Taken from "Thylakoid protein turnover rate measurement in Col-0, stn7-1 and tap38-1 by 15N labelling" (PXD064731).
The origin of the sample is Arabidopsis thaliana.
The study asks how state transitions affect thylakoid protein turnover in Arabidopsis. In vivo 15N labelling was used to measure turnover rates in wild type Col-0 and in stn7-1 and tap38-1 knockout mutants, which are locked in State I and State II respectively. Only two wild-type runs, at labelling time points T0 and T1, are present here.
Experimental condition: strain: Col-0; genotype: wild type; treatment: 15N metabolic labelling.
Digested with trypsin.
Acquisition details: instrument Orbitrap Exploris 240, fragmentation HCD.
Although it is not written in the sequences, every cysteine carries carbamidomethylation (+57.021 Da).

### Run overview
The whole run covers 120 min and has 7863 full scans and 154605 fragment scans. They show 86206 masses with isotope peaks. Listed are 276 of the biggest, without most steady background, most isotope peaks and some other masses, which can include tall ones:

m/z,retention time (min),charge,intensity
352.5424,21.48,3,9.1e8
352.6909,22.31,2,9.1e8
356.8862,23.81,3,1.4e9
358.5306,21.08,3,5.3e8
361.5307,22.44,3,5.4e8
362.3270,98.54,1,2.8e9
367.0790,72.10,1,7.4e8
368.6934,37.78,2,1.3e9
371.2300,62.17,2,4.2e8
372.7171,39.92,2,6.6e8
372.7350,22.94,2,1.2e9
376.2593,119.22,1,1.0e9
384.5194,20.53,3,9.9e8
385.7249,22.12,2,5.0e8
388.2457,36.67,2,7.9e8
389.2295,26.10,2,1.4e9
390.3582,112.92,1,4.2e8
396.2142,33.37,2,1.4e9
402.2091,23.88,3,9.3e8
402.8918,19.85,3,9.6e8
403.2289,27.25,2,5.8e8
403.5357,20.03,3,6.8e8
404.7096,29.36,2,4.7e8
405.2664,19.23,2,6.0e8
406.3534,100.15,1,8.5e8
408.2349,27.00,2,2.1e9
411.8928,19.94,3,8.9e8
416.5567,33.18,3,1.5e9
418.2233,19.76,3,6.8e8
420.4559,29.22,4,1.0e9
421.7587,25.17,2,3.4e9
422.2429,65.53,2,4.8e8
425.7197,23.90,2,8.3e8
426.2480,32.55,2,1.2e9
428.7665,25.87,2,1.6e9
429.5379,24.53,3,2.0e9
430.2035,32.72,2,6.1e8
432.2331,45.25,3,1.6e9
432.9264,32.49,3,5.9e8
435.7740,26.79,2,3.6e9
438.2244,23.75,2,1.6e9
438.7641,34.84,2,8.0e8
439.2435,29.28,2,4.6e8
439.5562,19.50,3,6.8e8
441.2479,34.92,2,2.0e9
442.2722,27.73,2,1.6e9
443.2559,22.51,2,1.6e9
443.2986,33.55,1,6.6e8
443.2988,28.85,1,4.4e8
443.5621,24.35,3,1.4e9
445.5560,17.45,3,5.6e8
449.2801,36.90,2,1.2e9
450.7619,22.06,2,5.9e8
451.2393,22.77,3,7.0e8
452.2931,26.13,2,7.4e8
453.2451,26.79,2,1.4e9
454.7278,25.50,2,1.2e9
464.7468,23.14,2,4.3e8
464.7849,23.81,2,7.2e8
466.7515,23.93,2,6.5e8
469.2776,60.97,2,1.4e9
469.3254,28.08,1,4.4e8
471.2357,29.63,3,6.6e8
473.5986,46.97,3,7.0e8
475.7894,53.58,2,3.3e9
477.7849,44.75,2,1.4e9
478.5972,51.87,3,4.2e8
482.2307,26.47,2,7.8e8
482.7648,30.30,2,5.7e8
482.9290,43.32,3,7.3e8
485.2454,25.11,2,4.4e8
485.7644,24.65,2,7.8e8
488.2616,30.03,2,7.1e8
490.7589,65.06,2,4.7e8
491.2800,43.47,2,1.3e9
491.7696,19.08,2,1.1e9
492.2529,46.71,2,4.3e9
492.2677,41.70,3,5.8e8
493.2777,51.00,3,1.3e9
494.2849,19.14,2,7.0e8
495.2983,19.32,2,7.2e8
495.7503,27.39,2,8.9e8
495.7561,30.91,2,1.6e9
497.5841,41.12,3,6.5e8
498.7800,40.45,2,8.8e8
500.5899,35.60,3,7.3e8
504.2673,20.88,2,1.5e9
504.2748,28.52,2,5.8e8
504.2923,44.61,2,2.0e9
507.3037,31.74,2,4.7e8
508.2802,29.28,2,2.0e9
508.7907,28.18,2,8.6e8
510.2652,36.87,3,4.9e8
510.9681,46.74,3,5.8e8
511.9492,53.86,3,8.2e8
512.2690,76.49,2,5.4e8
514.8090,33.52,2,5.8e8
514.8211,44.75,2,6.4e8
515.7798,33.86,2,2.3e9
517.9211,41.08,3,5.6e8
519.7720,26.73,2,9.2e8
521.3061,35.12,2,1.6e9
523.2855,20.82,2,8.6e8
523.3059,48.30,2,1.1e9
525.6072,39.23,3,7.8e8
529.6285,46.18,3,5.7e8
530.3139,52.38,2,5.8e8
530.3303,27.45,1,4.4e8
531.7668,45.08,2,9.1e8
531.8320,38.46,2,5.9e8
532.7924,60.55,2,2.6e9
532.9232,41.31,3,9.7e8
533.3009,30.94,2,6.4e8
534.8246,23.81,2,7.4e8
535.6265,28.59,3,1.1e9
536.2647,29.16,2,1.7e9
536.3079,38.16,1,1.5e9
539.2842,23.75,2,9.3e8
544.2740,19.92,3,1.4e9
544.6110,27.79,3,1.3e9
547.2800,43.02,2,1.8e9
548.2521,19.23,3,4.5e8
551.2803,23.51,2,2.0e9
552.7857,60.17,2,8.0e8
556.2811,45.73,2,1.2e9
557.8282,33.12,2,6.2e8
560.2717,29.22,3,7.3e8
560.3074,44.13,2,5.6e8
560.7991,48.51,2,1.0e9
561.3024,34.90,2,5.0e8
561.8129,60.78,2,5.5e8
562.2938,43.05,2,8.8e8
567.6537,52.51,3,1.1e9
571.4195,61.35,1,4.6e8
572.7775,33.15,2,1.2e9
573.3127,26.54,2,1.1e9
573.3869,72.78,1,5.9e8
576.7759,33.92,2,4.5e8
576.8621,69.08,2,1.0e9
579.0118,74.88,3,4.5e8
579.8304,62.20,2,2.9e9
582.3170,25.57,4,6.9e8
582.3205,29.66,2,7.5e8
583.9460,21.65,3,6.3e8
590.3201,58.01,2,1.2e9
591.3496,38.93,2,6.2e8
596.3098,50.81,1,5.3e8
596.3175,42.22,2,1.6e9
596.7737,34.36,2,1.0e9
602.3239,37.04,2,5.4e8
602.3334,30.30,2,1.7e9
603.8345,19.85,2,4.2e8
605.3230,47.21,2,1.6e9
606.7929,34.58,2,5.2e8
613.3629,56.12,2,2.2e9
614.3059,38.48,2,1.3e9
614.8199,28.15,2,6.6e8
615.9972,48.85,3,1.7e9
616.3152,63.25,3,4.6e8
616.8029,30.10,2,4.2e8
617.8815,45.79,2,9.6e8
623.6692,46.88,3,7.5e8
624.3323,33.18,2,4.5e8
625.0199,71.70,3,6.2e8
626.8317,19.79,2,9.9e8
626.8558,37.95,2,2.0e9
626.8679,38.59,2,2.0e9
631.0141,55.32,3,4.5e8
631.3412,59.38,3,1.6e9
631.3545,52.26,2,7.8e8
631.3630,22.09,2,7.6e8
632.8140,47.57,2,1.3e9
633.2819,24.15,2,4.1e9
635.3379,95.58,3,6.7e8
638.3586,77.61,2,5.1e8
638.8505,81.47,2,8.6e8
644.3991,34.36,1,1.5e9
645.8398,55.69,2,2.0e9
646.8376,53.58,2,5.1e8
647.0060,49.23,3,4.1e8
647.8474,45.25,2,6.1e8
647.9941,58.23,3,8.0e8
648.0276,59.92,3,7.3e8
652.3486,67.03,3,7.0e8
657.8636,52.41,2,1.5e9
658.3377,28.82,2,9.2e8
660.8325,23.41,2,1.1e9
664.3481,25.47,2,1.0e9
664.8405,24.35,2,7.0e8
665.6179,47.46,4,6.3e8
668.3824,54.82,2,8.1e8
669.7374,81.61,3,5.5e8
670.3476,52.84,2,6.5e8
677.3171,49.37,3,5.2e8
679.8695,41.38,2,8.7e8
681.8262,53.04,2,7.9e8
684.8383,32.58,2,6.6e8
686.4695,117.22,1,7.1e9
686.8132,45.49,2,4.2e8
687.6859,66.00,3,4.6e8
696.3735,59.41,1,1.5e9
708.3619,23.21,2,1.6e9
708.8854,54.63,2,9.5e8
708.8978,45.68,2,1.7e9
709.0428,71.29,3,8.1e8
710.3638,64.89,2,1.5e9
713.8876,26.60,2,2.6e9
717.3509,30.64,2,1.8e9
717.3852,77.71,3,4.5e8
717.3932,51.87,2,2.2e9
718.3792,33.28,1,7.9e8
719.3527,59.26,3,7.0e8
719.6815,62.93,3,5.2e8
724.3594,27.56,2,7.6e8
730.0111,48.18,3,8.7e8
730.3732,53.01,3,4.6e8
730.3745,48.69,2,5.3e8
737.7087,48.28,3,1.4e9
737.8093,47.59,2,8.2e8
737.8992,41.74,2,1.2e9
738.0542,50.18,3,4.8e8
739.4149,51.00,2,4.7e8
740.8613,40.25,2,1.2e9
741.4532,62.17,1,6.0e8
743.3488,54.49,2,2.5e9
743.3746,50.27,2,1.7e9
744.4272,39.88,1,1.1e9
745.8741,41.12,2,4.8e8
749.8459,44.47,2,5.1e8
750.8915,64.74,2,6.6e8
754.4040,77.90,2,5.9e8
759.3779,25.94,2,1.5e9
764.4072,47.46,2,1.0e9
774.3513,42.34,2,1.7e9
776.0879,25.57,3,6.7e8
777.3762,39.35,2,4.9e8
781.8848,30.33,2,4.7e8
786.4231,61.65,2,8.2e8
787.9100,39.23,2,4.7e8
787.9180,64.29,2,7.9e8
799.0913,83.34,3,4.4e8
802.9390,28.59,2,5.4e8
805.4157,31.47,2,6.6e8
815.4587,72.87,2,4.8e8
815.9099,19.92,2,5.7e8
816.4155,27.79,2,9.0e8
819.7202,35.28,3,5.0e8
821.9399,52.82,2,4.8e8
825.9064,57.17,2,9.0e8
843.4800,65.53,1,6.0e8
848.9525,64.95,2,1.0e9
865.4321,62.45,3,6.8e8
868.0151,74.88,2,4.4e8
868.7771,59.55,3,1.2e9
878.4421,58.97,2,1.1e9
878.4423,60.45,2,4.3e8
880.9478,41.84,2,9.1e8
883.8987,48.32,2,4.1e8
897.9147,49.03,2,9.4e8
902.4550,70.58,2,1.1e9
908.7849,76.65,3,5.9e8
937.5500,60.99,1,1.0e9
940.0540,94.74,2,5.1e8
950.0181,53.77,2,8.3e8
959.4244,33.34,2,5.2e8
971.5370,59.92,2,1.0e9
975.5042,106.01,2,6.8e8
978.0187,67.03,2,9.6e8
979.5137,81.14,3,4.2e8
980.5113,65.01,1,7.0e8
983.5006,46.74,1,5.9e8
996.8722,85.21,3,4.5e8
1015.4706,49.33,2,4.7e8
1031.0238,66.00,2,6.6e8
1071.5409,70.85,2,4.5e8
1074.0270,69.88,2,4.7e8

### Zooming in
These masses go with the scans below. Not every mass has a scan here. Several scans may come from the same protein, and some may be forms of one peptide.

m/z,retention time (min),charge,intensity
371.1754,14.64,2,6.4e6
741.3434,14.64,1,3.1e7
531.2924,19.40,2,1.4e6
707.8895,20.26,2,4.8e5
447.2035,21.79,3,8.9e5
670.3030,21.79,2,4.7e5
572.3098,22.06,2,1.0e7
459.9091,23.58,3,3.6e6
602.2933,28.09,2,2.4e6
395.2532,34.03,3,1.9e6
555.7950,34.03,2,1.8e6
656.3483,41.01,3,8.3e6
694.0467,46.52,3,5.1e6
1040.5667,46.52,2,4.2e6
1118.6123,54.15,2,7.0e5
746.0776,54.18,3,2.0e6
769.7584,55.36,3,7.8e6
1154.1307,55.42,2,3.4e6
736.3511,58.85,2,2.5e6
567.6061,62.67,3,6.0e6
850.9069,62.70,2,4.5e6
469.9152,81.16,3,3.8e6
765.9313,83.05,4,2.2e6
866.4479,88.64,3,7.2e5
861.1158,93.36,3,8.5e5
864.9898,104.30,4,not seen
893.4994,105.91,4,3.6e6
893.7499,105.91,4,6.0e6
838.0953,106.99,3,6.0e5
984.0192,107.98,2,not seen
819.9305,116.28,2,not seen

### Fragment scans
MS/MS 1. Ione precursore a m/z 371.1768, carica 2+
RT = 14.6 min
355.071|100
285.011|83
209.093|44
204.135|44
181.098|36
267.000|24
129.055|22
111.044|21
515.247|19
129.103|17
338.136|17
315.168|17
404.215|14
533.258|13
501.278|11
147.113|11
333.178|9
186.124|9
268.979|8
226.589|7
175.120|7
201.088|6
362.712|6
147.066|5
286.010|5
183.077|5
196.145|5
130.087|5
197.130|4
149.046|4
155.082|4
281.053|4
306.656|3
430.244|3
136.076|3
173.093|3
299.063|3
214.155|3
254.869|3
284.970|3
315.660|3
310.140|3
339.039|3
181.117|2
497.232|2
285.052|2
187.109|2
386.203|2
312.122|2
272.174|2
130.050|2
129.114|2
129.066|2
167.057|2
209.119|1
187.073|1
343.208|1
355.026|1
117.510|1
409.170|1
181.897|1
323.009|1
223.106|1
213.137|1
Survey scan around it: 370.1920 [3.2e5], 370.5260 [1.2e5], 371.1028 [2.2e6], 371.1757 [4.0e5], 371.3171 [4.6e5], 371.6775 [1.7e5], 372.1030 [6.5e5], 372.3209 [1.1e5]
Peptide candidates: {"[-17.0265]-QPEAEGK": "near certain, 99%"}
Protein: Small ribosomal subunit protein uS2c (rps2, A0A7G2FND8)
Matched peaks: 147.113 (y1+), 204.135 (y2+), 333.178 (y3+), 404.215 (y4+), 533.258 (y5+), 315.660 (y6++), 209.093 (b2+), 338.136 (b3+), 409.170 (b4+), 129.103 (y1-H2O+), 130.087 (y1-NH3+), 186.124 (y2-H2O+), 187.109 (y2-NH3+), 315.168 (y3-H2O+), 386.203 (y4-H2O+), 515.247 (y5-H2O+), 306.656 (y6-H2O++), 181.098 (a2+), 310.140 (a3+)

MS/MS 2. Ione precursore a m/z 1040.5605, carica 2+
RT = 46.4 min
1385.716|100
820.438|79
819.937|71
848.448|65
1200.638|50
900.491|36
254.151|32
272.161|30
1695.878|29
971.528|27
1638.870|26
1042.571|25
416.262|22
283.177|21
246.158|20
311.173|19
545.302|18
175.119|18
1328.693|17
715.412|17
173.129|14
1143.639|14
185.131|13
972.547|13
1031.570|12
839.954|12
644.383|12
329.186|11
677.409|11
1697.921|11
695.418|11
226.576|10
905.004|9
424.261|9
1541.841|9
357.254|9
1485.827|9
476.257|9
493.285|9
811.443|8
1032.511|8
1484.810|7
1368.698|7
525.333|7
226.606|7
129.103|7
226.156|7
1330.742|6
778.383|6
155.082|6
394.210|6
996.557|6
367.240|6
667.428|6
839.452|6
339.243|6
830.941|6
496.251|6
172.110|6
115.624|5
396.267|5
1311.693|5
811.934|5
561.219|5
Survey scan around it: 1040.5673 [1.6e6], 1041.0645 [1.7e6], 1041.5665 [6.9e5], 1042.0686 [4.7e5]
Peptide candidates: {"LASIGPGVGQGTAAGQAVEGIAR": "near certain, 99%"}
Protein: Small ribosomal subunit protein uS2c (rps2, A0A7G2FND8)
Matched peaks: 175.119 (y1+), 246.158 (y2+), 416.262 (y4+), 545.302 (y5+), 644.383 (y6+), 715.412 (y7+), 900.491 (y9+), 971.528 (y10+), 1042.571 (y11+), 1200.638 (y13+), 1328.693 (y14+), 1385.716 (y15+), 1484.810 (y16+), 1638.870 (y18+), 819.937 (y18++), 1695.878 (y19+), 848.448 (y19++), 185.131 (b2+), 272.161 (b3+), 695.418 (b8+), 1368.698 (y15-NH3+), 839.452 (y19-H2O++), 254.151 (b3-H2O+), 367.240 (b4-H2O+), 424.261 (b5-H2O+), 677.409 (b8-H2O+), 1031.570 (parent-H2O++), 155.082 (int GP), 311.173 (int GPGV), 329.186 (int ASIG), 496.251 (int PGVGQG), 820.438 (y18++ 13C)

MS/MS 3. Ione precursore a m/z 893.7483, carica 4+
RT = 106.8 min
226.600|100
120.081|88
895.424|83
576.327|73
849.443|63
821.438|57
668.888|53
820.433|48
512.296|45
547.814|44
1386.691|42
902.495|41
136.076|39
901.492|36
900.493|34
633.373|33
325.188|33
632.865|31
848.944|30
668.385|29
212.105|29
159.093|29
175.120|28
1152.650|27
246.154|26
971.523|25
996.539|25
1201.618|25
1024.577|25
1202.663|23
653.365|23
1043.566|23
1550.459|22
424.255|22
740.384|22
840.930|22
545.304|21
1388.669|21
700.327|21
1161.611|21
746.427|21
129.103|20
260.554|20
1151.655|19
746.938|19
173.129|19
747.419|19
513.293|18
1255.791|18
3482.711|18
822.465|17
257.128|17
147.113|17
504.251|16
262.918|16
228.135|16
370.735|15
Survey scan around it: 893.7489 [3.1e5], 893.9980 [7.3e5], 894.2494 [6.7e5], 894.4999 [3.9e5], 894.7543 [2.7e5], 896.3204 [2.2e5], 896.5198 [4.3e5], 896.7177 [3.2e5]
Compared with scan 2, the neutral mass is about 1491.86 Da heavier. The peaks in common include that scan's y1+, y2+ and y5+.
Peptide candidates: {"NPLVSAASVIAAGLAVGLASIGPGVGQGTAAGQ[+0.9840]AVEGIAR": "toss-up, 60%"}
Protein: Small ribosomal subunit protein uS2c (rps2, A0A7G2FND8), if the peptide is right
Matched peaks: 175.120 (y1+), 246.154 (y2+), 545.304 (y5+), 1043.566 (y11+), 1201.618 (y13+), 1386.691 (y15+), 820.433 (y18++), 848.944 (y19++), 212.105 (b2+), 325.188 (b3+), 424.255 (b4+), 653.365 (b7+), 740.384 (b8+), 1151.655 (b13+), 1202.663 (y27-NH3++), 821.438 (b9-H2O+), 228.135 (int AVG), 1152.650 (b13+ 13C)

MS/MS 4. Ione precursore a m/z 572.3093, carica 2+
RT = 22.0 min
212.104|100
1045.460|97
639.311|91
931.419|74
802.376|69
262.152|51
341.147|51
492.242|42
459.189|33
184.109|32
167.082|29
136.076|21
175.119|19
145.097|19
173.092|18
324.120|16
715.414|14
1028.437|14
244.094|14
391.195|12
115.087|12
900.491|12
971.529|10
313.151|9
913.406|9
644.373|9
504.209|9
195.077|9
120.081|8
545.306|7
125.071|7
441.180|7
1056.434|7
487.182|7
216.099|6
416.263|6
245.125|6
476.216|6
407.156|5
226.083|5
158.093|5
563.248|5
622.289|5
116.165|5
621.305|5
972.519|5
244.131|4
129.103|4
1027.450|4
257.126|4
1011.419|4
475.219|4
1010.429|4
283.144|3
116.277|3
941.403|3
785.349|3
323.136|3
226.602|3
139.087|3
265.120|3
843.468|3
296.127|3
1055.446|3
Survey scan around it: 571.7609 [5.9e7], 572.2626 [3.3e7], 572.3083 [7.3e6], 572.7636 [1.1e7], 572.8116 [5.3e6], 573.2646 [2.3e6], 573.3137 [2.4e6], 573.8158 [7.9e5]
Against scan 2, the neutral mass is about 936.50 Da lighter. The peaks in common include scan 2's y1+, y4+, y5+, y6+, y7+, y9+ and y10+.
Peptide candidates: {"TAAGQAVEGIAR": "very likely, 90%"}
Protein: Small ribosomal subunit protein uS2c (rps2, A0A7G2FND8)
Matched peaks: 175.119 (y1+), 416.263 (y4+), 545.306 (y5+), 644.373 (y6+), 715.414 (y7+), 843.468 (y8+), 900.491 (y9+), 971.529 (y10+), 173.092 (b2+), 244.131 (b3+), 158.093 (y1-NH3+), 283.144 (b4-H2O+), 145.097 (a2+)

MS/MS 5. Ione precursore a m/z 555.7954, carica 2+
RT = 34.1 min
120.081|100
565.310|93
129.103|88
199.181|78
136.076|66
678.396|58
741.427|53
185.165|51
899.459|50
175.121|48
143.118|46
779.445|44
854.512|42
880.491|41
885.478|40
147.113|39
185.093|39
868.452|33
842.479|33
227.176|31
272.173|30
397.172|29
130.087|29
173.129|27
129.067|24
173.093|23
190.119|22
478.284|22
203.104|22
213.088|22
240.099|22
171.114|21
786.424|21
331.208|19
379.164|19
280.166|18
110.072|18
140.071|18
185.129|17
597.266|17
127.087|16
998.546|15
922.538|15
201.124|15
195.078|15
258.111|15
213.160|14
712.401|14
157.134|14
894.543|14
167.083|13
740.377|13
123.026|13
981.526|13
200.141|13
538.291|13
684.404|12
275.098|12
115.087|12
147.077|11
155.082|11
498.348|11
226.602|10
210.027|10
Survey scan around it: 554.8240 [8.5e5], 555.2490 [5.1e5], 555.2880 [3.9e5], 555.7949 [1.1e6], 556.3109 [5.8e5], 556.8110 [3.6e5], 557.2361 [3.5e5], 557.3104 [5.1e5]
Peptide candidates: {"ETTTLSFGVR": "near certain, 99%"}
Protein: Probable inactive ATP-dependent zinc metalloprotease FTSHI 5, chloroplastic (FTSHI5, F4J3N2)
Matched peaks: 175.121 (y1+), 331.208 (y3+), 478.284 (y4+), 565.310 (y5+), 678.396 (y6+), 779.445 (y7+), 880.491 (y8+), 981.526 (y9+), 213.088 (b2-H2O+), 203.104 (a2+), 120.081 (imm(F))

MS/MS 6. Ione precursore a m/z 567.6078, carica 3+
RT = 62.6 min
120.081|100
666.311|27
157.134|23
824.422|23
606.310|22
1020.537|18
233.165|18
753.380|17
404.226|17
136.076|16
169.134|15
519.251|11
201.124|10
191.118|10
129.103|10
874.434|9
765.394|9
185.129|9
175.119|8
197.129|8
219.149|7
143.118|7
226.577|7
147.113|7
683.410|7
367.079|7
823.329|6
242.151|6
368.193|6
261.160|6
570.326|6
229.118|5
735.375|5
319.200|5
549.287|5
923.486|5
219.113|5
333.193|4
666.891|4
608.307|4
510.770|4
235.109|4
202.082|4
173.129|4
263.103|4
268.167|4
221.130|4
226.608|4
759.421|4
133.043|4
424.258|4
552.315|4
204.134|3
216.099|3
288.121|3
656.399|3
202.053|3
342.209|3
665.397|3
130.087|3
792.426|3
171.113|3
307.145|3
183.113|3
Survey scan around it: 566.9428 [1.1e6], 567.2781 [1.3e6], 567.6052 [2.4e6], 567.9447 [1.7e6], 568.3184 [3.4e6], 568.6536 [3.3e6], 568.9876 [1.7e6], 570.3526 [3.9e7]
Peptide candidates: {"FLSEACDLVFDAASR": "near certain, 99%"}
Protein: Small ribosomal subunit protein uS2c (rps2, A0A7G2FND8)
Matched peaks: 175.119 (y1+), 333.193 (y3+), 404.226 (y4+), 519.251 (y5+), 666.311 (y6+), 765.394 (y7+), 261.160 (b2+), 823.329 (b7+), 233.165 (a2+), 288.121 (int SEA), 120.081 (imm(F)), 133.043 (imm(C(cam)))
Probably co-isolated: ALGLQSLPVAFGTETAK (3+, m/z 568.32): 147.113 (y1+), 185.129 (b2+), 242.151 (b3+), 319.200 (y3+), 549.287 (y5+), 570.326 (b6+), 606.310 (y6+), 683.410 (b7+), 753.380 (y7+), 824.422 (y8+), 923.486 (y9+), 1020.537 (y10+)

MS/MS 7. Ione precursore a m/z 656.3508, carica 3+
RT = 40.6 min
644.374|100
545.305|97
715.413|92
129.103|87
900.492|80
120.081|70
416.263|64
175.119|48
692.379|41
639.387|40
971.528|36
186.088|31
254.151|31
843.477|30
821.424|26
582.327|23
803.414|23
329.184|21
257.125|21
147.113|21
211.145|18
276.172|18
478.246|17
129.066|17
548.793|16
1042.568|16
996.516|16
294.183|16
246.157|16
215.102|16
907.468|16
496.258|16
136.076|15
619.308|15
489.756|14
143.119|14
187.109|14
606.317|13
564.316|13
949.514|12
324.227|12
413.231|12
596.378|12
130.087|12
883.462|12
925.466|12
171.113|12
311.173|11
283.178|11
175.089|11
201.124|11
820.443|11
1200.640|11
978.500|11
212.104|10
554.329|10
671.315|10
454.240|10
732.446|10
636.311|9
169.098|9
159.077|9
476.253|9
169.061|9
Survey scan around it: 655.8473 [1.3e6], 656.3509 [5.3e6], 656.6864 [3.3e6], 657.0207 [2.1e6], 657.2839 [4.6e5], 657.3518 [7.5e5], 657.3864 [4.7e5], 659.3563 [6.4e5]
Against scan 2, the neutral mass is about 113.08 Da lighter. Shared peaks include that scan's y4+, y5+, y6+, y7+, y9+, y10+, y11+ and y13+.
Peptide candidates: {"ASIGPGVGQGTAAGQAVEGIAR": "near certain, 99%"}
Protein: Small ribosomal subunit protein uS2c (rps2, A0A7G2FND8)
Matched peaks: 175.119 (y1+), 246.157 (y2+), 416.263 (y4+), 545.305 (y5+), 644.374 (y6+), 715.413 (y7+), 843.477 (y8+), 900.492 (y9+), 971.528 (y10+), 1042.568 (y11+), 1200.640 (y13+), 159.077 (b2+), 329.184 (b4+), 582.327 (b7+), 925.466 (b11+), 996.516 (b12+), 413.231 (y8-H2O++), 883.462 (y9-NH3+), 254.151 (b3-H2O+), 311.173 (b4-H2O+), 564.316 (b7-H2O+), 907.468 (b11-H2O+), 978.500 (b12-H2O+), 554.329 (a7+), 129.066 (int AG), 143.119 (int IG-CO), 171.113 (int IG), 186.088 (int GQ), 201.124 (int SI), 212.104 (int GPG), 257.125 (int AGQ)

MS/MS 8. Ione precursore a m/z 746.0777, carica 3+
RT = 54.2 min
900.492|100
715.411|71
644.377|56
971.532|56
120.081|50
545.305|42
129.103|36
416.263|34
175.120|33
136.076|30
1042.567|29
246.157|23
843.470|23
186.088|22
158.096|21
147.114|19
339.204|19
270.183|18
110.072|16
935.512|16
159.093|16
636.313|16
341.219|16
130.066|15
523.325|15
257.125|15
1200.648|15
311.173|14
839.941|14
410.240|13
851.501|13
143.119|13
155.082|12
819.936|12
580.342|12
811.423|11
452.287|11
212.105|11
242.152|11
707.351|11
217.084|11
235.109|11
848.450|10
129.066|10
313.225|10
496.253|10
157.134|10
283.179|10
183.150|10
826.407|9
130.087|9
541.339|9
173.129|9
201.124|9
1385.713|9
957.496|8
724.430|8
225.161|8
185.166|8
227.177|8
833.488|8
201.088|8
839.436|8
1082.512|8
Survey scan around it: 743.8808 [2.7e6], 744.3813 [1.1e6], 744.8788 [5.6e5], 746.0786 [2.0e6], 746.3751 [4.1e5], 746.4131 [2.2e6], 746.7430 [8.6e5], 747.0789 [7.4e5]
Relative to scan 2, the neutral mass is about 156.10 Da heavier. Recurring here: scan 2's y7+, y9+, y10+, y11+, y13+, y15+, y18++ and y19++.
Peptide candidates: {"VGLASIGPGVGQGTAAGQAVEGIAR": "near certain, 99%"}
Protein: Small ribosomal subunit protein uS2c (rps2, A0A7G2FND8)
Matched peaks: 175.120 (y1+), 246.157 (y2+), 416.263 (y4+), 545.305 (y5+), 644.377 (y6+), 715.411 (y7+), 843.470 (y8+), 900.492 (y9+), 971.532 (y10+), 1042.567 (y11+), 1200.648 (y13+), 1385.713 (y15+), 819.936 (y18++), 848.450 (y19++), 270.183 (b3+), 341.219 (b4+), 541.339 (b6+), 851.501 (b10+), 811.423 (y18-NH3++), 839.436 (y19-H2O++), 839.941 (y19-NH3++), 410.240 (b5-H2O+), 523.325 (b6-H2O+), 580.342 (b7-H2O+), 833.488 (b10-H2O+), 129.103 (a2+), 313.225 (a4+), 129.066 (int AG), 155.082 (int GP), 173.129 (int SI-CO), 186.088 (int GQ), 201.124 (int SI), 212.105 (int GPG), 242.152 (int GLA), 257.125 (int AGQ), 311.173 (int GPGV), 496.253 (int PGVGQG)

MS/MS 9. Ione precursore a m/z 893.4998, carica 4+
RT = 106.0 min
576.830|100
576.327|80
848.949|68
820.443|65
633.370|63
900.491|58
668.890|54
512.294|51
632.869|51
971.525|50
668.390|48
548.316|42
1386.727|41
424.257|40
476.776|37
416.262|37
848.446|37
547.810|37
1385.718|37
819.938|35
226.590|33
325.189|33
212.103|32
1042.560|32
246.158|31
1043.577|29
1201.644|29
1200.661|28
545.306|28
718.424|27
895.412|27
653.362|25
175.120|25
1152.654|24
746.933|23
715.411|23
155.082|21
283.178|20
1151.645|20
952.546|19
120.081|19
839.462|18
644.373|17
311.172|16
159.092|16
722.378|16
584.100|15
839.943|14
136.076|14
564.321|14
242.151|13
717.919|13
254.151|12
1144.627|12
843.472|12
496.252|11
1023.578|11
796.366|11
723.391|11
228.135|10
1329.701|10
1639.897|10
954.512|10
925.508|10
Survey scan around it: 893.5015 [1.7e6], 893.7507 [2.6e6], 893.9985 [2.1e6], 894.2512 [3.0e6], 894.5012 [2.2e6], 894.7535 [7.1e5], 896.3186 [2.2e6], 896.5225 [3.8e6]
Against scan 8, this peptide measures about 1334.76 Da heavier. Recurring here: scan 8's y7+, y8+, y9+, y10+, y11+, y15+, y18++ and y19++.
Peptide candidates: {"NPLVSAASVIAAGLAVGLASIGPGVGQGTAAGQAVEGIAR": "near certain, 99%"}
Protein: Small ribosomal subunit protein uS2c (rps2, A0A7G2FND8)
Matched peaks: 175.120 (y1+), 246.158 (y2+), 416.262 (y4+), 545.306 (y5+), 644.373 (y6+), 715.411 (y7+), 843.472 (y8+), 900.491 (y9+), 971.525 (y10+), 1042.560 (y11+), 1385.718 (y15+), 819.938 (y18++), 848.446 (y19++), 212.103 (b2+), 325.189 (b3+), 424.257 (b4+), 653.362 (b7+), 839.462 (b9+), 952.546 (b10+), 1023.578 (b11+), 1151.645 (b13+), 954.512 (y10-NH3+), 564.321 (b6-H2O+), 722.378 (b8-H2O+), 228.135 (int AVG), 242.151 (int AGL), 254.151 (int PGV), 311.172 (int GPGV), 496.252 (int PGVGQG), 820.443 (y18++ 13C), 848.949 (y19++ 13C), 1152.654 (b13+ 13C), 1386.727 (y15+ 13C)

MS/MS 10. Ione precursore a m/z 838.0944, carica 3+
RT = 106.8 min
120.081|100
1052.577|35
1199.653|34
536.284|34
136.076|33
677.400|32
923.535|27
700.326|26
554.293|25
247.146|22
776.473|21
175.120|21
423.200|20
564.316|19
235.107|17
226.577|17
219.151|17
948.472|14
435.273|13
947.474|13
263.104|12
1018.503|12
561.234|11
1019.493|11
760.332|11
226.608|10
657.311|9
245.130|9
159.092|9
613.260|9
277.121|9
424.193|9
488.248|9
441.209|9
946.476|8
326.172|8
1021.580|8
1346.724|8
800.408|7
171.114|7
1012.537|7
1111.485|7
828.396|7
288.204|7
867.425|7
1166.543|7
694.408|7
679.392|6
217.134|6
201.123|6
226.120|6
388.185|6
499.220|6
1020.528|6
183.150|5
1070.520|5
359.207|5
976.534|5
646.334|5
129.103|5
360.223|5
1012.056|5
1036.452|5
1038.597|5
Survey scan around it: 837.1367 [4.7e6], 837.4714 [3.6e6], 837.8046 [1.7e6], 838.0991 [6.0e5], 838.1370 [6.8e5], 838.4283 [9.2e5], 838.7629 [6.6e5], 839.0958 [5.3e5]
Peptide candidates: {"NPQTIPTDGQNFFEFVLEFIR": "near certain, 99%"}
Protein: Small ribosomal subunit protein uS2c (rps2, A0A7G2FND8)
Matched peaks: 175.120 (y1+), 288.204 (y2+), 435.273 (y3+), 564.316 (y4+), 677.400 (y5+), 776.473 (y6+), 923.535 (y7+), 1052.577 (y8+), 1199.653 (y9+), 1346.724 (y10+), 441.209 (b4+), 554.293 (b5+), 867.425 (b8+), 1166.543 (b11+), 423.200 (b4-H2O+), 536.284 (b5-H2O+), 219.151 (int FV-CO), 226.120 (int PQ), 247.146 (int FV), 277.121 (int FE), 499.220 (int PTDGQ), 613.260 (int PTDGQN), 120.081 (imm(F))

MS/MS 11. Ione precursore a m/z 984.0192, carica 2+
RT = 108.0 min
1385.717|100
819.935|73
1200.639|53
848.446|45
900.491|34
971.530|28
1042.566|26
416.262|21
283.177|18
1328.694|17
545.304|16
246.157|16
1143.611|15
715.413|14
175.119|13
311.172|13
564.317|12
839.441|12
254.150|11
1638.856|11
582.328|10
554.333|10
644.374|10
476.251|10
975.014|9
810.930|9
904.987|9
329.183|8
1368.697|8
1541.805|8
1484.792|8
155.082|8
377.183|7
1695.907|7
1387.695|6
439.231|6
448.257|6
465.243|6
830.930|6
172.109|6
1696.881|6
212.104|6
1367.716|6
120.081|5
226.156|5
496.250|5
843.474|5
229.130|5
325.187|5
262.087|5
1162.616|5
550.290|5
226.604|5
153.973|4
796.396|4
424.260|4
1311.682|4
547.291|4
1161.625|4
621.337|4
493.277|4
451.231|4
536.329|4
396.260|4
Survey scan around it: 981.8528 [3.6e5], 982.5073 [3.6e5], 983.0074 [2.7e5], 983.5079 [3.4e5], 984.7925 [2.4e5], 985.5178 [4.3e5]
The same neutral mass as scan 7, at another charge, but 67 min later. Recurring here: that scan's y5+, y6+, y7+, y8+, y9+, y10+, y11+ and y13+.
Peptide candidates: {"ASIGPGVGQGTAAGQAVEGIAR": "near certain, 99%"}
Protein: Small ribosomal subunit protein uS2c (rps2, A0A7G2FND8)
Matched peaks: 175.119 (y1+), 246.157 (y2+), 416.262 (y4+), 545.304 (y5+), 644.374 (y6+), 715.413 (y7+), 843.474 (y8+), 900.491 (y9+), 971.530 (y10+), 1042.566 (y11+), 1143.611 (y12+), 1200.639 (y13+), 1328.694 (y14+), 1385.717 (y15+), 1484.792 (y16+), 1541.805 (y17+), 1638.856 (y18+), 819.935 (y18++), 848.446 (y19++), 904.987 (y20++), 329.183 (b4+), 582.328 (b7+), 229.130 (y2-NH3+), 1311.682 (y14-NH3+), 1367.716 (y15-H2O+), 1368.697 (y15-NH3+), 810.930 (y18-H2O++), 839.441 (y19-H2O++), 254.150 (b3-H2O+), 311.172 (b4-H2O+), 465.243 (b6-H2O+), 564.317 (b7-H2O+), 621.337 (b8-H2O+), 554.333 (a7+), 975.014 (parent-H2O++), 155.082 (int GP), 212.104 (int GPG), 325.187 (int IGPG), 439.231 (int PGVGQ), 496.250 (int PGVGQG)

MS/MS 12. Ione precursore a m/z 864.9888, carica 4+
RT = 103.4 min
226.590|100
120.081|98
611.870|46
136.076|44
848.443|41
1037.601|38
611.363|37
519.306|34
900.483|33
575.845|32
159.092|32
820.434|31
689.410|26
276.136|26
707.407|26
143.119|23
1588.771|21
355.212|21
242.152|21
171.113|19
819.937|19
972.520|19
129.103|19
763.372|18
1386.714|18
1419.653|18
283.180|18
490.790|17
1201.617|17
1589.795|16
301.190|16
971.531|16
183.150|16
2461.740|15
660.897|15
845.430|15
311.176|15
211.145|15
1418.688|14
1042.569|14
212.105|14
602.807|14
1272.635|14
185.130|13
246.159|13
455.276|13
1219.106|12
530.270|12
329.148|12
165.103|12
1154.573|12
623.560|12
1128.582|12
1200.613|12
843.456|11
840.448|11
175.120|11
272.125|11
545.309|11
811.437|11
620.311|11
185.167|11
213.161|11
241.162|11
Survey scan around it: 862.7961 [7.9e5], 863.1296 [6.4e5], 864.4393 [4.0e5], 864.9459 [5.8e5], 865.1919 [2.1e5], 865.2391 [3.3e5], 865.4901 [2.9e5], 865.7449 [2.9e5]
Relative to scan 9, the neutral mass is about 114.04 Da lighter. Shared peaks include scan 9's y1+, y2+, y5+, y9+, y10+, y11+, y18++ and y19++. Shifted by that mass: scan 9's b3+ to 211.145 (b2+ here), b13+ to 1037.601 (b12+ here).
Peptide candidates: {"PLVSAASVIAAGLAVGLASIGPGVGQGTAAGQAVEGIAR": "very likely, 90%"}
Protein: Small ribosomal subunit protein uS2c (rps2, A0A7G2FND8)
Matched peaks: 175.120 (y1+), 246.159 (y2+), 545.309 (y5+), 900.483 (y9+), 971.531 (y10+), 1042.569 (y11+), 819.937 (y18++), 848.443 (y19++), 211.145 (b2+), 1037.601 (b12+), 707.407 (b8-H2O+), 183.150 (a2+), 212.105 (int GPG), 242.152 (int AGL), 820.434 (y18++ 13C)

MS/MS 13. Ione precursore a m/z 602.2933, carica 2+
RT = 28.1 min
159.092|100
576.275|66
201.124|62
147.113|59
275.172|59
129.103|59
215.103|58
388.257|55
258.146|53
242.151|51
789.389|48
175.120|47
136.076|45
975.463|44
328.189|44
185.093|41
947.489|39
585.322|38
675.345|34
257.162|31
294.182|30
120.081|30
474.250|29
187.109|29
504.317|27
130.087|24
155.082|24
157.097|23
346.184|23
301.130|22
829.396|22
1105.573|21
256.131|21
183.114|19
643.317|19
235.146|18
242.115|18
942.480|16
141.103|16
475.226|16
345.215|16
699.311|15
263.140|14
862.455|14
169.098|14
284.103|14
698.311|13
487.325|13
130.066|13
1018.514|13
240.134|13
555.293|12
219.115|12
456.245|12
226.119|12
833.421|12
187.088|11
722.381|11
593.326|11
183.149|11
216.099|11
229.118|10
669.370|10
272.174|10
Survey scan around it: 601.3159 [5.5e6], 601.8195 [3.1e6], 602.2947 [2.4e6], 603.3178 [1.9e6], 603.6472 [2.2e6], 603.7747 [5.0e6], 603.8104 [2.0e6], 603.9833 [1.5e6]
Peptide candidates: {"EVWNVTEGNR": "near certain, 99%"}
Protein: Probable peroxygenase 3 (PXG3, O22788)
Matched peaks: 175.120 (y1+), 346.184 (y3+), 475.226 (y4+), 576.275 (y5+), 675.345 (y6+), 789.389 (y7+), 975.463 (y8+), 229.118 (b2+), 201.124 (a2+), 159.092 (imm(W))

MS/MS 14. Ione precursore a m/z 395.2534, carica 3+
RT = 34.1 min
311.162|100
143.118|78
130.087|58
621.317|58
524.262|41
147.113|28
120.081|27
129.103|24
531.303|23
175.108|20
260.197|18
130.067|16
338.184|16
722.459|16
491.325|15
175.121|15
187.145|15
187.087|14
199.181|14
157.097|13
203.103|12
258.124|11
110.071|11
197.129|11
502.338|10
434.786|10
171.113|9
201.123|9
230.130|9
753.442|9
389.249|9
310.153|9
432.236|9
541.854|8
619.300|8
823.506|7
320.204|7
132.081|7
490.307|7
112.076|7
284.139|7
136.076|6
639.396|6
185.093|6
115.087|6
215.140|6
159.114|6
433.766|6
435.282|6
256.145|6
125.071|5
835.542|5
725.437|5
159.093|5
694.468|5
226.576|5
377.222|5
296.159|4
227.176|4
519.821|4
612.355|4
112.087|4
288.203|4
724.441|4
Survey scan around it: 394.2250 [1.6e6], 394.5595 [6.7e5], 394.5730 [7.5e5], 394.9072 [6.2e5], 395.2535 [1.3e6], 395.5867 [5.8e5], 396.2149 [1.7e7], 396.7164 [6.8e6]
Peptide candidates: {"TTLLRPIELK": "near certain, 99%"}
Protein: Probable inactive ATP-dependent zinc metalloprotease FTSHI 5, chloroplastic (FTSHI5, F4J3N2)
Matched peaks: 147.113 (y1+), 260.197 (y2+), 434.786 (y7++), 491.325 (y8++), 541.854 (y9++), 203.103 (b2+), 129.103 (y1-H2O+), 130.087 (y1-NH3+), 185.093 (b2-H2O+), 175.108 (a2+), 389.249 (parent-H2O+++), 112.087 (imm(R-NH3))

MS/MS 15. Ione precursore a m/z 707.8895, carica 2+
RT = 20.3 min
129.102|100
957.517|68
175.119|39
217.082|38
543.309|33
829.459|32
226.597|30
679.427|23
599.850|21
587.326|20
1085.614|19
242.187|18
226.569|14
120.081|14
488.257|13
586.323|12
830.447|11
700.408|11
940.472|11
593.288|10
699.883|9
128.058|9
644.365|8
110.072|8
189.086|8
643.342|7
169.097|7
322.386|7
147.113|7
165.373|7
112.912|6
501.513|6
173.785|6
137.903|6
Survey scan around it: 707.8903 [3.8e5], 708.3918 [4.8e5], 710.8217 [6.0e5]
Peptide candidates: {"SEIKQELVNAQR": "near certain, 99%"}
Protein: Probable inactive ATP-dependent zinc metalloprotease FTSHI 5, chloroplastic (FTSHI5, F4J3N2)
Matched peaks: 175.119 (y1+), 488.257 (y4+), 587.326 (y5+), 700.408 (y6+), 829.459 (y7+), 957.517 (y8+), 1085.614 (y9+), 543.309 (y9++), 599.850 (y10++), 217.082 (b2+), 586.323 (b5+), 940.472 (y8-NH3+), 189.086 (a2+), 242.187 (int IK)

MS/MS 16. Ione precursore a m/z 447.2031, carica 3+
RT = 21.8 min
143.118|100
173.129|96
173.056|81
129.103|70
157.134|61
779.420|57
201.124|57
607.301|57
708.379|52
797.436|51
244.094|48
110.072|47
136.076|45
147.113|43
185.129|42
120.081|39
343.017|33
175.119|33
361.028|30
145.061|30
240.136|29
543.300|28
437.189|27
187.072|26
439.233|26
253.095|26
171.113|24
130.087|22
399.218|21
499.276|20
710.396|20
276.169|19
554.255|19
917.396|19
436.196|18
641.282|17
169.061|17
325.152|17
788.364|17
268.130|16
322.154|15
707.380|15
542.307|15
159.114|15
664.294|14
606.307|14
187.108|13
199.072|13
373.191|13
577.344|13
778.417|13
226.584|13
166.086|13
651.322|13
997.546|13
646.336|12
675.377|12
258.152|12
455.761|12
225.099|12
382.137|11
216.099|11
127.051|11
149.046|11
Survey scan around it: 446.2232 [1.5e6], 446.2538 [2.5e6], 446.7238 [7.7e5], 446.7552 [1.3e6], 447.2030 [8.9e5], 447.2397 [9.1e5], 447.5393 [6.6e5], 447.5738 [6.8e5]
Peptide candidates: {"AVDHEFSDYTR": "near certain, 99%"}
Protein: Probable inactive ATP-dependent zinc metalloprotease FTSHI 5, chloroplastic (FTSHI5, F4J3N2)
Matched peaks: 175.119 (y1+), 276.169 (y2+), 439.233 (y3+), 554.255 (y4+), 641.282 (y5+), 788.364 (y6+), 917.396 (y7+), 171.113 (b2+), 258.152 (y2-H2O+), 268.130 (b3-H2O+), 143.118 (a2+), 382.137 (int DHE), 110.072 (imm(H)), 120.081 (imm(F)), 136.076 (imm(Y))

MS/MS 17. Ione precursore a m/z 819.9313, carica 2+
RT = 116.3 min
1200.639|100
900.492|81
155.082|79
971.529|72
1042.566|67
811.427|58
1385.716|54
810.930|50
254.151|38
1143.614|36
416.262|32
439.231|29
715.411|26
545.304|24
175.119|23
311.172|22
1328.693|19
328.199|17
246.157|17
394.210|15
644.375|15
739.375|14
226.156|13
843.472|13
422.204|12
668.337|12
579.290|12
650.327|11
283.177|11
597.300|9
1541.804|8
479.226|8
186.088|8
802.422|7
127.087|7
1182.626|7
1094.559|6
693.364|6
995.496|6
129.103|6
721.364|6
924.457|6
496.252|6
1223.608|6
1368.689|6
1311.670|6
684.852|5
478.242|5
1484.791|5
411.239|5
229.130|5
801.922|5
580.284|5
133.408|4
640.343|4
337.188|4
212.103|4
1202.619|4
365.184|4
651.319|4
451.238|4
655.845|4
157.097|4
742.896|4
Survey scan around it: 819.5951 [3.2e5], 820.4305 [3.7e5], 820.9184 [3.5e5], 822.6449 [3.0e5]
Relative to scan 11, this peptide measures about 328.18 Da lighter. Shared peaks include scan 11's y10+, y11+, y12+, y13+, y14+, y15+, y16+ and y17+. Shifted by that mass: that scan's b7+ to 254.151 (b3+ here).
Peptide candidates: {"PGVGQGTAAGQAVEGIAR": "near certain, 99%"}
Protein: Small ribosomal subunit protein uS2c (rps2, A0A7G2FND8)
Matched peaks: 175.119 (y1+), 246.157 (y2+), 416.262 (y4+), 545.304 (y5+), 644.375 (y6+), 715.411 (y7+), 843.472 (y8+), 900.492 (y9+), 971.529 (y10+), 1042.566 (y11+), 1143.614 (y12+), 1200.639 (y13+), 1328.693 (y14+), 1385.716 (y15+), 693.364 (y15++), 1484.791 (y16+), 742.896 (y16++), 1541.804 (y17+), 155.082 (b2+), 254.151 (b3+), 311.172 (b4+), 439.231 (b5+), 496.252 (b6+), 597.300 (b7+), 668.337 (b8+), 739.375 (b9+), 924.457 (b11+), 995.496 (b12+), 1094.559 (b13+), 1223.608 (b14+), 229.130 (y2-NH3+), 1182.626 (y13-H2O+), 1311.670 (y14-NH3+), 655.845 (y14-H2O++), 1368.689 (y15-NH3+), 684.852 (y15-NH3++), 422.204 (b5-NH3+), 478.242 (b6-H2O+), 479.226 (b6-NH3+), 579.290 (b7-H2O+), 650.327 (b8-H2O+), 721.364 (b9-H2O+), 127.087 (a2+), 226.156 (a3+), 283.177 (a4+), 640.343 (a8+), 810.930 (parent-H2O++), 811.427 (parent-NH3++), 129.103 (int GV-CO), 157.097 (int GV), 186.088 (int GQ)

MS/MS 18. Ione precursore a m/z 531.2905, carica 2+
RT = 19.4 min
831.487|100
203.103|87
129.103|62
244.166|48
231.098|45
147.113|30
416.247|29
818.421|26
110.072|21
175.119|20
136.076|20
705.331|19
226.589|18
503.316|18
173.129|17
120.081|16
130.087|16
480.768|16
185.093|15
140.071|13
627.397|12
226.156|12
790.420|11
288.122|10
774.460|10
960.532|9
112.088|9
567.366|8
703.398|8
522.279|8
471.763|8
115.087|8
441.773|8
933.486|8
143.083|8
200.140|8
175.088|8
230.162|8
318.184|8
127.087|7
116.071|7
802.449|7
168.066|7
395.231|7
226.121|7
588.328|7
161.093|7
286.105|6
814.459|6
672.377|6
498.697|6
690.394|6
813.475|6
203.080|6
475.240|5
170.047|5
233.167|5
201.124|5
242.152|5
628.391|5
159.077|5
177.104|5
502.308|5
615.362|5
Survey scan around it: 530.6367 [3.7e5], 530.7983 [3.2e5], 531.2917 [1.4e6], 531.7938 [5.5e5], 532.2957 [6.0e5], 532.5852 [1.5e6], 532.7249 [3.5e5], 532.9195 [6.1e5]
Peptide candidates: {"TEGFNRLPK": "near certain, 99%"}
Protein: Small ribosomal subunit protein uS2c (rps2, A0A7G2FND8)
Matched peaks: 147.113 (y1+), 244.166 (y2+), 627.397 (y5+), 774.460 (y6+), 831.487 (y7+), 416.247 (y7++), 960.532 (y8+), 480.768 (y8++), 231.098 (b2+), 288.122 (b3+), 705.331 (b6+), 818.421 (b7+), 129.103 (y1-H2O+), 130.087 (y1-NH3+), 226.156 (y2-H2O+), 814.459 (y7-NH3+), 471.763 (y8-H2O++), 203.103 (a2+), 790.420 (a7+), 475.240 (int GFNR), 112.088 (imm(R-NH3)), 120.081 (imm(F))

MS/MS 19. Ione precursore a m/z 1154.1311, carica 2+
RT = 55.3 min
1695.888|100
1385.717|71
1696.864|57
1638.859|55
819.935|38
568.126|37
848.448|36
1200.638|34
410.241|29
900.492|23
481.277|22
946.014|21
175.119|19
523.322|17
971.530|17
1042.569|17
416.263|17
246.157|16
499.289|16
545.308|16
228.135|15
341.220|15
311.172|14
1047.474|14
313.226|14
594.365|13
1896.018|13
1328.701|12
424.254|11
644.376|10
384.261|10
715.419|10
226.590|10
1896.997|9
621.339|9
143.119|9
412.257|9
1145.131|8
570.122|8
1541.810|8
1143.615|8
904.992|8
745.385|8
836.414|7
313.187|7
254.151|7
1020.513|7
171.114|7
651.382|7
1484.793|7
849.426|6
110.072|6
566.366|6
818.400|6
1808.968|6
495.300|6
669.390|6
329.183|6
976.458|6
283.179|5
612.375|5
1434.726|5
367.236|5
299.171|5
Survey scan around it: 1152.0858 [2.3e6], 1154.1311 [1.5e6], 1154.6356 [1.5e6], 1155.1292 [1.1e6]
Against scan 8, this peptide measures about 71.04 Da heavier. Recurring here: scan 8's y7+, y9+, y10+, y11+, y13+, y15+, y18++ and y19++. Moved by the same mass: that scan's b3+ to 341.220 (b4+ here), b4+ to 412.257 (b5+ here), b6+ to 612.375 (b7+ here).
Peptide candidates: {"AVGLASIGPGVGQGTAAGQAVEGIAR": "near certain, 99%"}
Protein: Small ribosomal subunit protein uS2c (rps2, A0A7G2FND8)
Matched peaks: 175.119 (y1+), 246.157 (y2+), 416.263 (y4+), 545.308 (y5+), 644.376 (y6+), 715.419 (y7+), 900.492 (y9+), 971.530 (y10+), 1042.569 (y11+), 1143.615 (y12+), 1200.638 (y13+), 1328.701 (y14+), 1385.717 (y15+), 1484.793 (y16+), 1541.810 (y17+), 1638.859 (y18+), 819.935 (y18++), 1695.888 (y19+), 848.448 (y19++), 1808.968 (y20+), 904.992 (y20++), 1896.018 (y21+), 171.114 (b2+), 228.135 (b3+), 341.220 (b4+), 412.257 (b5+), 499.289 (b6+), 612.375 (b7+), 669.390 (b8+), 481.277 (b6-H2O+), 594.365 (b7-H2O+), 651.382 (b8-H2O+), 143.119 (a2+), 313.226 (a4+), 384.261 (a5+), 1145.131 (parent-H2O++), 254.151 (int PGV), 299.171 (int QAV), 311.172 (int GPGV), 329.183 (int GLAS)

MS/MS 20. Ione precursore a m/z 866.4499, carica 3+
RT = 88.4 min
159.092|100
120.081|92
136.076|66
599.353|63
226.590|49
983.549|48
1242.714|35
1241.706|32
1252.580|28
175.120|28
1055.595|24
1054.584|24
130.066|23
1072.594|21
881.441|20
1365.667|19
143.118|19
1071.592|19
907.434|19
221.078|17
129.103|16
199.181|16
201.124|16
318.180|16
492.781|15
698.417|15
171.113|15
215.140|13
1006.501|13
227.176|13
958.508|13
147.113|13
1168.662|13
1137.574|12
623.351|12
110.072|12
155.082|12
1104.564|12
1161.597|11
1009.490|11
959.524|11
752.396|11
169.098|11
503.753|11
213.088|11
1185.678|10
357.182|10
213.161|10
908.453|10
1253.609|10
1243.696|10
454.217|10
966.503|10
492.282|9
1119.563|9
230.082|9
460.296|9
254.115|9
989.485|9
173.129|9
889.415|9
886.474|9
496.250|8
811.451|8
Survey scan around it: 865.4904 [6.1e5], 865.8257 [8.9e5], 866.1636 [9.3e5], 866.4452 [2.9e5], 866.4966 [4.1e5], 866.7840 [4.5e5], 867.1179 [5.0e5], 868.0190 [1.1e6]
Peptide candidates: {"YM[+15.9949]TGLPDIVIILDQQEEYTALR": "near certain, 99%"}
Protein: Small ribosomal subunit protein uS2c (rps2, A0A7G2FND8)
Matched peaks: 175.120 (y1+), 460.296 (y4+), 623.351 (y5+), 752.396 (y6+), 881.441 (y7+), 1009.490 (y8+), 1137.574 (y9+), 1252.580 (y10+), 1365.667 (y11+), 907.434 (b8+), 1006.501 (b9+), 1119.563 (b10+), 496.250 (y8-H2O++), 889.415 (b8-H2O+), 1168.662 (b11-CH4SO+), 136.076 (imm(Y))
Probably co-isolated: RDLNVVGFGLIGWLAPSSIPAINGK (3+, m/z 865.49): 147.113 (y1+), 318.180 (y3+), 599.353 (y6+), 958.508 (b9+), 983.549 (y10+), 1071.592 (b10+), 1241.706 (b12+)

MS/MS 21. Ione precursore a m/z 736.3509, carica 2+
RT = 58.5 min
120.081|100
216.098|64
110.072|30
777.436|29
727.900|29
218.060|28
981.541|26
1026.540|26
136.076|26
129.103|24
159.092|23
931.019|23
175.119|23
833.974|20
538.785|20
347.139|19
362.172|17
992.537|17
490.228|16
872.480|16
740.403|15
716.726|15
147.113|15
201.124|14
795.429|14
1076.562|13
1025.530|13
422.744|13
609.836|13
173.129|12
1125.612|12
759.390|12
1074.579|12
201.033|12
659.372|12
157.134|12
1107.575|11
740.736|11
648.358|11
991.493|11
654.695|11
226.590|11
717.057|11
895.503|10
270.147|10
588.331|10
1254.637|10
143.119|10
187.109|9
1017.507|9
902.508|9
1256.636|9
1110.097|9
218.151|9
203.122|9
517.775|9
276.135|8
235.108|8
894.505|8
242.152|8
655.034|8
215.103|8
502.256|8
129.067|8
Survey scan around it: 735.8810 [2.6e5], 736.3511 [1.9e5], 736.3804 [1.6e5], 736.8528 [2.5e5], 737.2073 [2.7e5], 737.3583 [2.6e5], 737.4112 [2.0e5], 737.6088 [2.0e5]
Peptide candidates: {"GCFDGSLFEQIAK": "near certain, 99%"}
Protein: Probable peroxygenase 3 (PXG3, O22788)
Matched peaks: 147.113 (y1+), 218.151 (y2+), 588.331 (y5+), 992.537 (y9+), 1107.575 (y10+), 1254.637 (y11+), 218.060 (b2+), 129.103 (y1-H2O+), 201.124 (y2-NH3+), 120.081 (imm(F))
Probably co-isolated: TNMVMVFGEITTK (2+, m/z 735.88): 216.098 (b2+), 347.139 (b3+), 648.358 (y6+), 795.429 (y7+), 1025.530 (y9+)

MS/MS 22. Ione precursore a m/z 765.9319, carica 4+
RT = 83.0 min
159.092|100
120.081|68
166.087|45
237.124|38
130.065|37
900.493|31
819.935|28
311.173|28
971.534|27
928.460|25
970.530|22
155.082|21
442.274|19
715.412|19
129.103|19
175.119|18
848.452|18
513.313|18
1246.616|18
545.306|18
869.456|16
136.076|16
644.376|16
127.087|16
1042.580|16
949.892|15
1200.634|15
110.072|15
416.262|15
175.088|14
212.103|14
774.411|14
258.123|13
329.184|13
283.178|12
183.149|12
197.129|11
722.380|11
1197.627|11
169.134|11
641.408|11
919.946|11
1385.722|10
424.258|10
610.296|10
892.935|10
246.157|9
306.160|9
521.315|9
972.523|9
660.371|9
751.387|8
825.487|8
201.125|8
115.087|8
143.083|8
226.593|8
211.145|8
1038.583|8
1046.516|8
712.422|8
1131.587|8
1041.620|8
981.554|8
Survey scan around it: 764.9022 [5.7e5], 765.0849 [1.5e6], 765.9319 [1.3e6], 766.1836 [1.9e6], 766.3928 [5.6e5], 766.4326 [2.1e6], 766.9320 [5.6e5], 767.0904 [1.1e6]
Relative to scan 12, the neutral mass is about 396.23 Da lighter. Shared peaks include that scan's y1+, y2+, y5+, y9+, y10+, y11+, y18++ and y19++.
Peptide candidates: {"AASVIAAGLAVGLASIGPGVGQGTAAGQAVEGIAR": "near certain, 99%"}
Protein: Small ribosomal subunit protein uS2c (rps2, A0A7G2FND8)
Matched peaks: 175.119 (y1+), 246.157 (y2+), 416.262 (y4+), 545.306 (y5+), 644.376 (y6+), 715.412 (y7+), 900.493 (y9+), 971.534 (y10+), 1042.580 (y11+), 1200.634 (y13+), 1385.722 (y15+), 819.935 (y18++), 848.452 (y19++), 143.083 (b2+), 329.184 (b4+), 442.274 (b5+), 825.487 (b10+), 212.103 (b3-H2O+), 311.173 (b4-H2O+), 424.258 (b5-H2O+), 115.087 (a2+)

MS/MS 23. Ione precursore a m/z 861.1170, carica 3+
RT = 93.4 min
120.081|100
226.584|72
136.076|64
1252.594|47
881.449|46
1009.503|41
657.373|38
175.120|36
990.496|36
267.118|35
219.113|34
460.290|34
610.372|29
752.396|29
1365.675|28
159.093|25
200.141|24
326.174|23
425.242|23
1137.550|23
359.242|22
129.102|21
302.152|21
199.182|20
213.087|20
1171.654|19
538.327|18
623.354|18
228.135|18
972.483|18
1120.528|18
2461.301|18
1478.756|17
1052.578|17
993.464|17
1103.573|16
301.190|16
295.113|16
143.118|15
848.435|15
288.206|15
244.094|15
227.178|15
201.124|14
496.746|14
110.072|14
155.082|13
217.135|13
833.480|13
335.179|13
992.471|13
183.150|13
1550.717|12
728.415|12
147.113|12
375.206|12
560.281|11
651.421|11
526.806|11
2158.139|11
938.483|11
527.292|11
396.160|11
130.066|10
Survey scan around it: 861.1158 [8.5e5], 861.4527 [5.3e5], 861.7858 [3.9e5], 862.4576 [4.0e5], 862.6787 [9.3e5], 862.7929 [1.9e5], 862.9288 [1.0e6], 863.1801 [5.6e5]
Relative to scan 20, this peptide measures about 16.00 Da lighter. Shared peaks include that scan's y4+, y5+, y6+, y7+, y8+, y9+, y10+ and y11+. Shifted by that mass: scan 20's b9+ to 990.496, b10+ to 1103.573.
Peptide candidates: {"YMTGLPDIVIILDQQEEYTALR": "near certain, 99%"}
Protein: Small ribosomal subunit protein uS2c (rps2, A0A7G2FND8)
Matched peaks: 175.120 (y1+), 288.206 (y2+), 359.242 (y3+), 460.290 (y4+), 623.354 (y5+), 752.396 (y6+), 881.449 (y7+), 1009.503 (y8+), 1137.550 (y9+), 1252.594 (y10+), 1365.675 (y11+), 1478.756 (y12+), 295.113 (b2+), 396.160 (b3+), 990.496 (b9+), 1103.573 (b10+), 992.471 (y8-NH3+), 496.746 (y8-NH3++), 1120.528 (y9-NH3+), 560.281 (y9-H2O++), 972.483 (b9-H2O+), 267.118 (a2+), 199.182 (int II-CO), 213.087 (int PD), 227.178 (int II), 244.094 (int DQ), 326.174 (int LPD), 425.242 (int PDIV), 538.327 (int PDIVI), 136.076 (imm(Y))

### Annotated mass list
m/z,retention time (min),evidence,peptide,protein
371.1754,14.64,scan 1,[-17.0265]-QPEAEGK,rps2
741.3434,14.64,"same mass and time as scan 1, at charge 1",[-17.0265]-QPEAEGK,rps2
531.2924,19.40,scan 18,TEGFNRLPK,rps2
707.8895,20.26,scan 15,SEIKQELVNAQR,FTSHI5
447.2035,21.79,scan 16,AVDHEFSDYTR,FTSHI5
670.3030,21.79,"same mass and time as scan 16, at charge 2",AVDHEFSDYTR,FTSHI5
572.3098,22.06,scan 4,TAAGQAVEGIAR,rps2
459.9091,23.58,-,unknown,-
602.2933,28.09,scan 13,EVWNVTEGNR,PXG3
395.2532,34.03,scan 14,TTLLRPIELK,FTSHI5
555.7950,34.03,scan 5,ETTTLSFGVR,FTSHI5
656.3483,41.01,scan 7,ASIGPGVGQGTAAGQAVEGIAR,rps2
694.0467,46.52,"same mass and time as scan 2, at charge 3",LASIGPGVGQGTAAGQAVEGIAR,rps2
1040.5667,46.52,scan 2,LASIGPGVGQGTAAGQAVEGIAR,rps2
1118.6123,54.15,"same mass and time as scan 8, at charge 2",VGLASIGPGVGQGTAAGQAVEGIAR,rps2
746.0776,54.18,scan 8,VGLASIGPGVGQGTAAGQAVEGIAR,rps2
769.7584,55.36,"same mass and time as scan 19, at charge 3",AVGLASIGPGVGQGTAAGQAVEGIAR,rps2
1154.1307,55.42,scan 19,AVGLASIGPGVGQGTAAGQAVEGIAR,rps2
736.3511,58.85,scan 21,GCFDGSLFEQIAK,PXG3
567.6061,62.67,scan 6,FLSEACDLVFDAASR,rps2
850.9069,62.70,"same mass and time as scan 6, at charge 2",FLSEACDLVFDAASR,rps2
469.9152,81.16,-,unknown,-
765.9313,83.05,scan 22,AASVIAAGLAVGLASIGPGVGQGTAAGQAVEGIAR,rps2
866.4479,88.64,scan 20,YM[+15.9949]TGLPDIVIILDQQEEYTALR,rps2
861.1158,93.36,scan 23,YMTGLPDIVIILDQQEEYTALR,rps2
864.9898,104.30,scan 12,PLVSAASVIAAGLAVGLASIGPGVGQGTAAGQAVEGIAR,rps2
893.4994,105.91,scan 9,NPLVSAASVIAAGLAVGLASIGPGVGQGTAAGQAVEGIAR,rps2
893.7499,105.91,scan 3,NPLVSAASVIAAGLAVGLASIGPGVGQGTAAGQ[+0.9840]AVEGIAR (uncertain),"rps2, if the peptide is right"
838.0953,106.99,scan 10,NPQTIPTDGQNFFEFVLEFIR,rps2
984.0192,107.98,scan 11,ASIGPGVGQGTAAGQAVEGIAR,rps2
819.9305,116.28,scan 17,PGVGQGTAAGQAVEGIAR,rps2

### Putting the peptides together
- Scans 1, 2, 4, 6, 7, 8, 9, 10, 11, 12, 17, 18, 19, 20, 22 and 23: 14 peptides of Small ribosomal subunit protein uS2c (rps2, A0A7G2FND8). These scans cover residues 53-67, 127-135, 157-178, 234-254 and 260-306 of its 319 residues. Scan 3 may belong here too.
- Scans 5, 14, 15 and 16: 4 peptides of Probable inactive ATP-dependent zinc metalloprotease FTSHI 5, chloroplastic (FTSHI5, F4J3N2). These scans cover residues 162-172, 296-305, 344-355 and 989-998 of its 1320 residues.
- Scans 13 and 21: 2 peptides of Probable peroxygenase 3 (PXG3, O22788). These scans cover residues 170-179 and 215-227 of its 236 residues.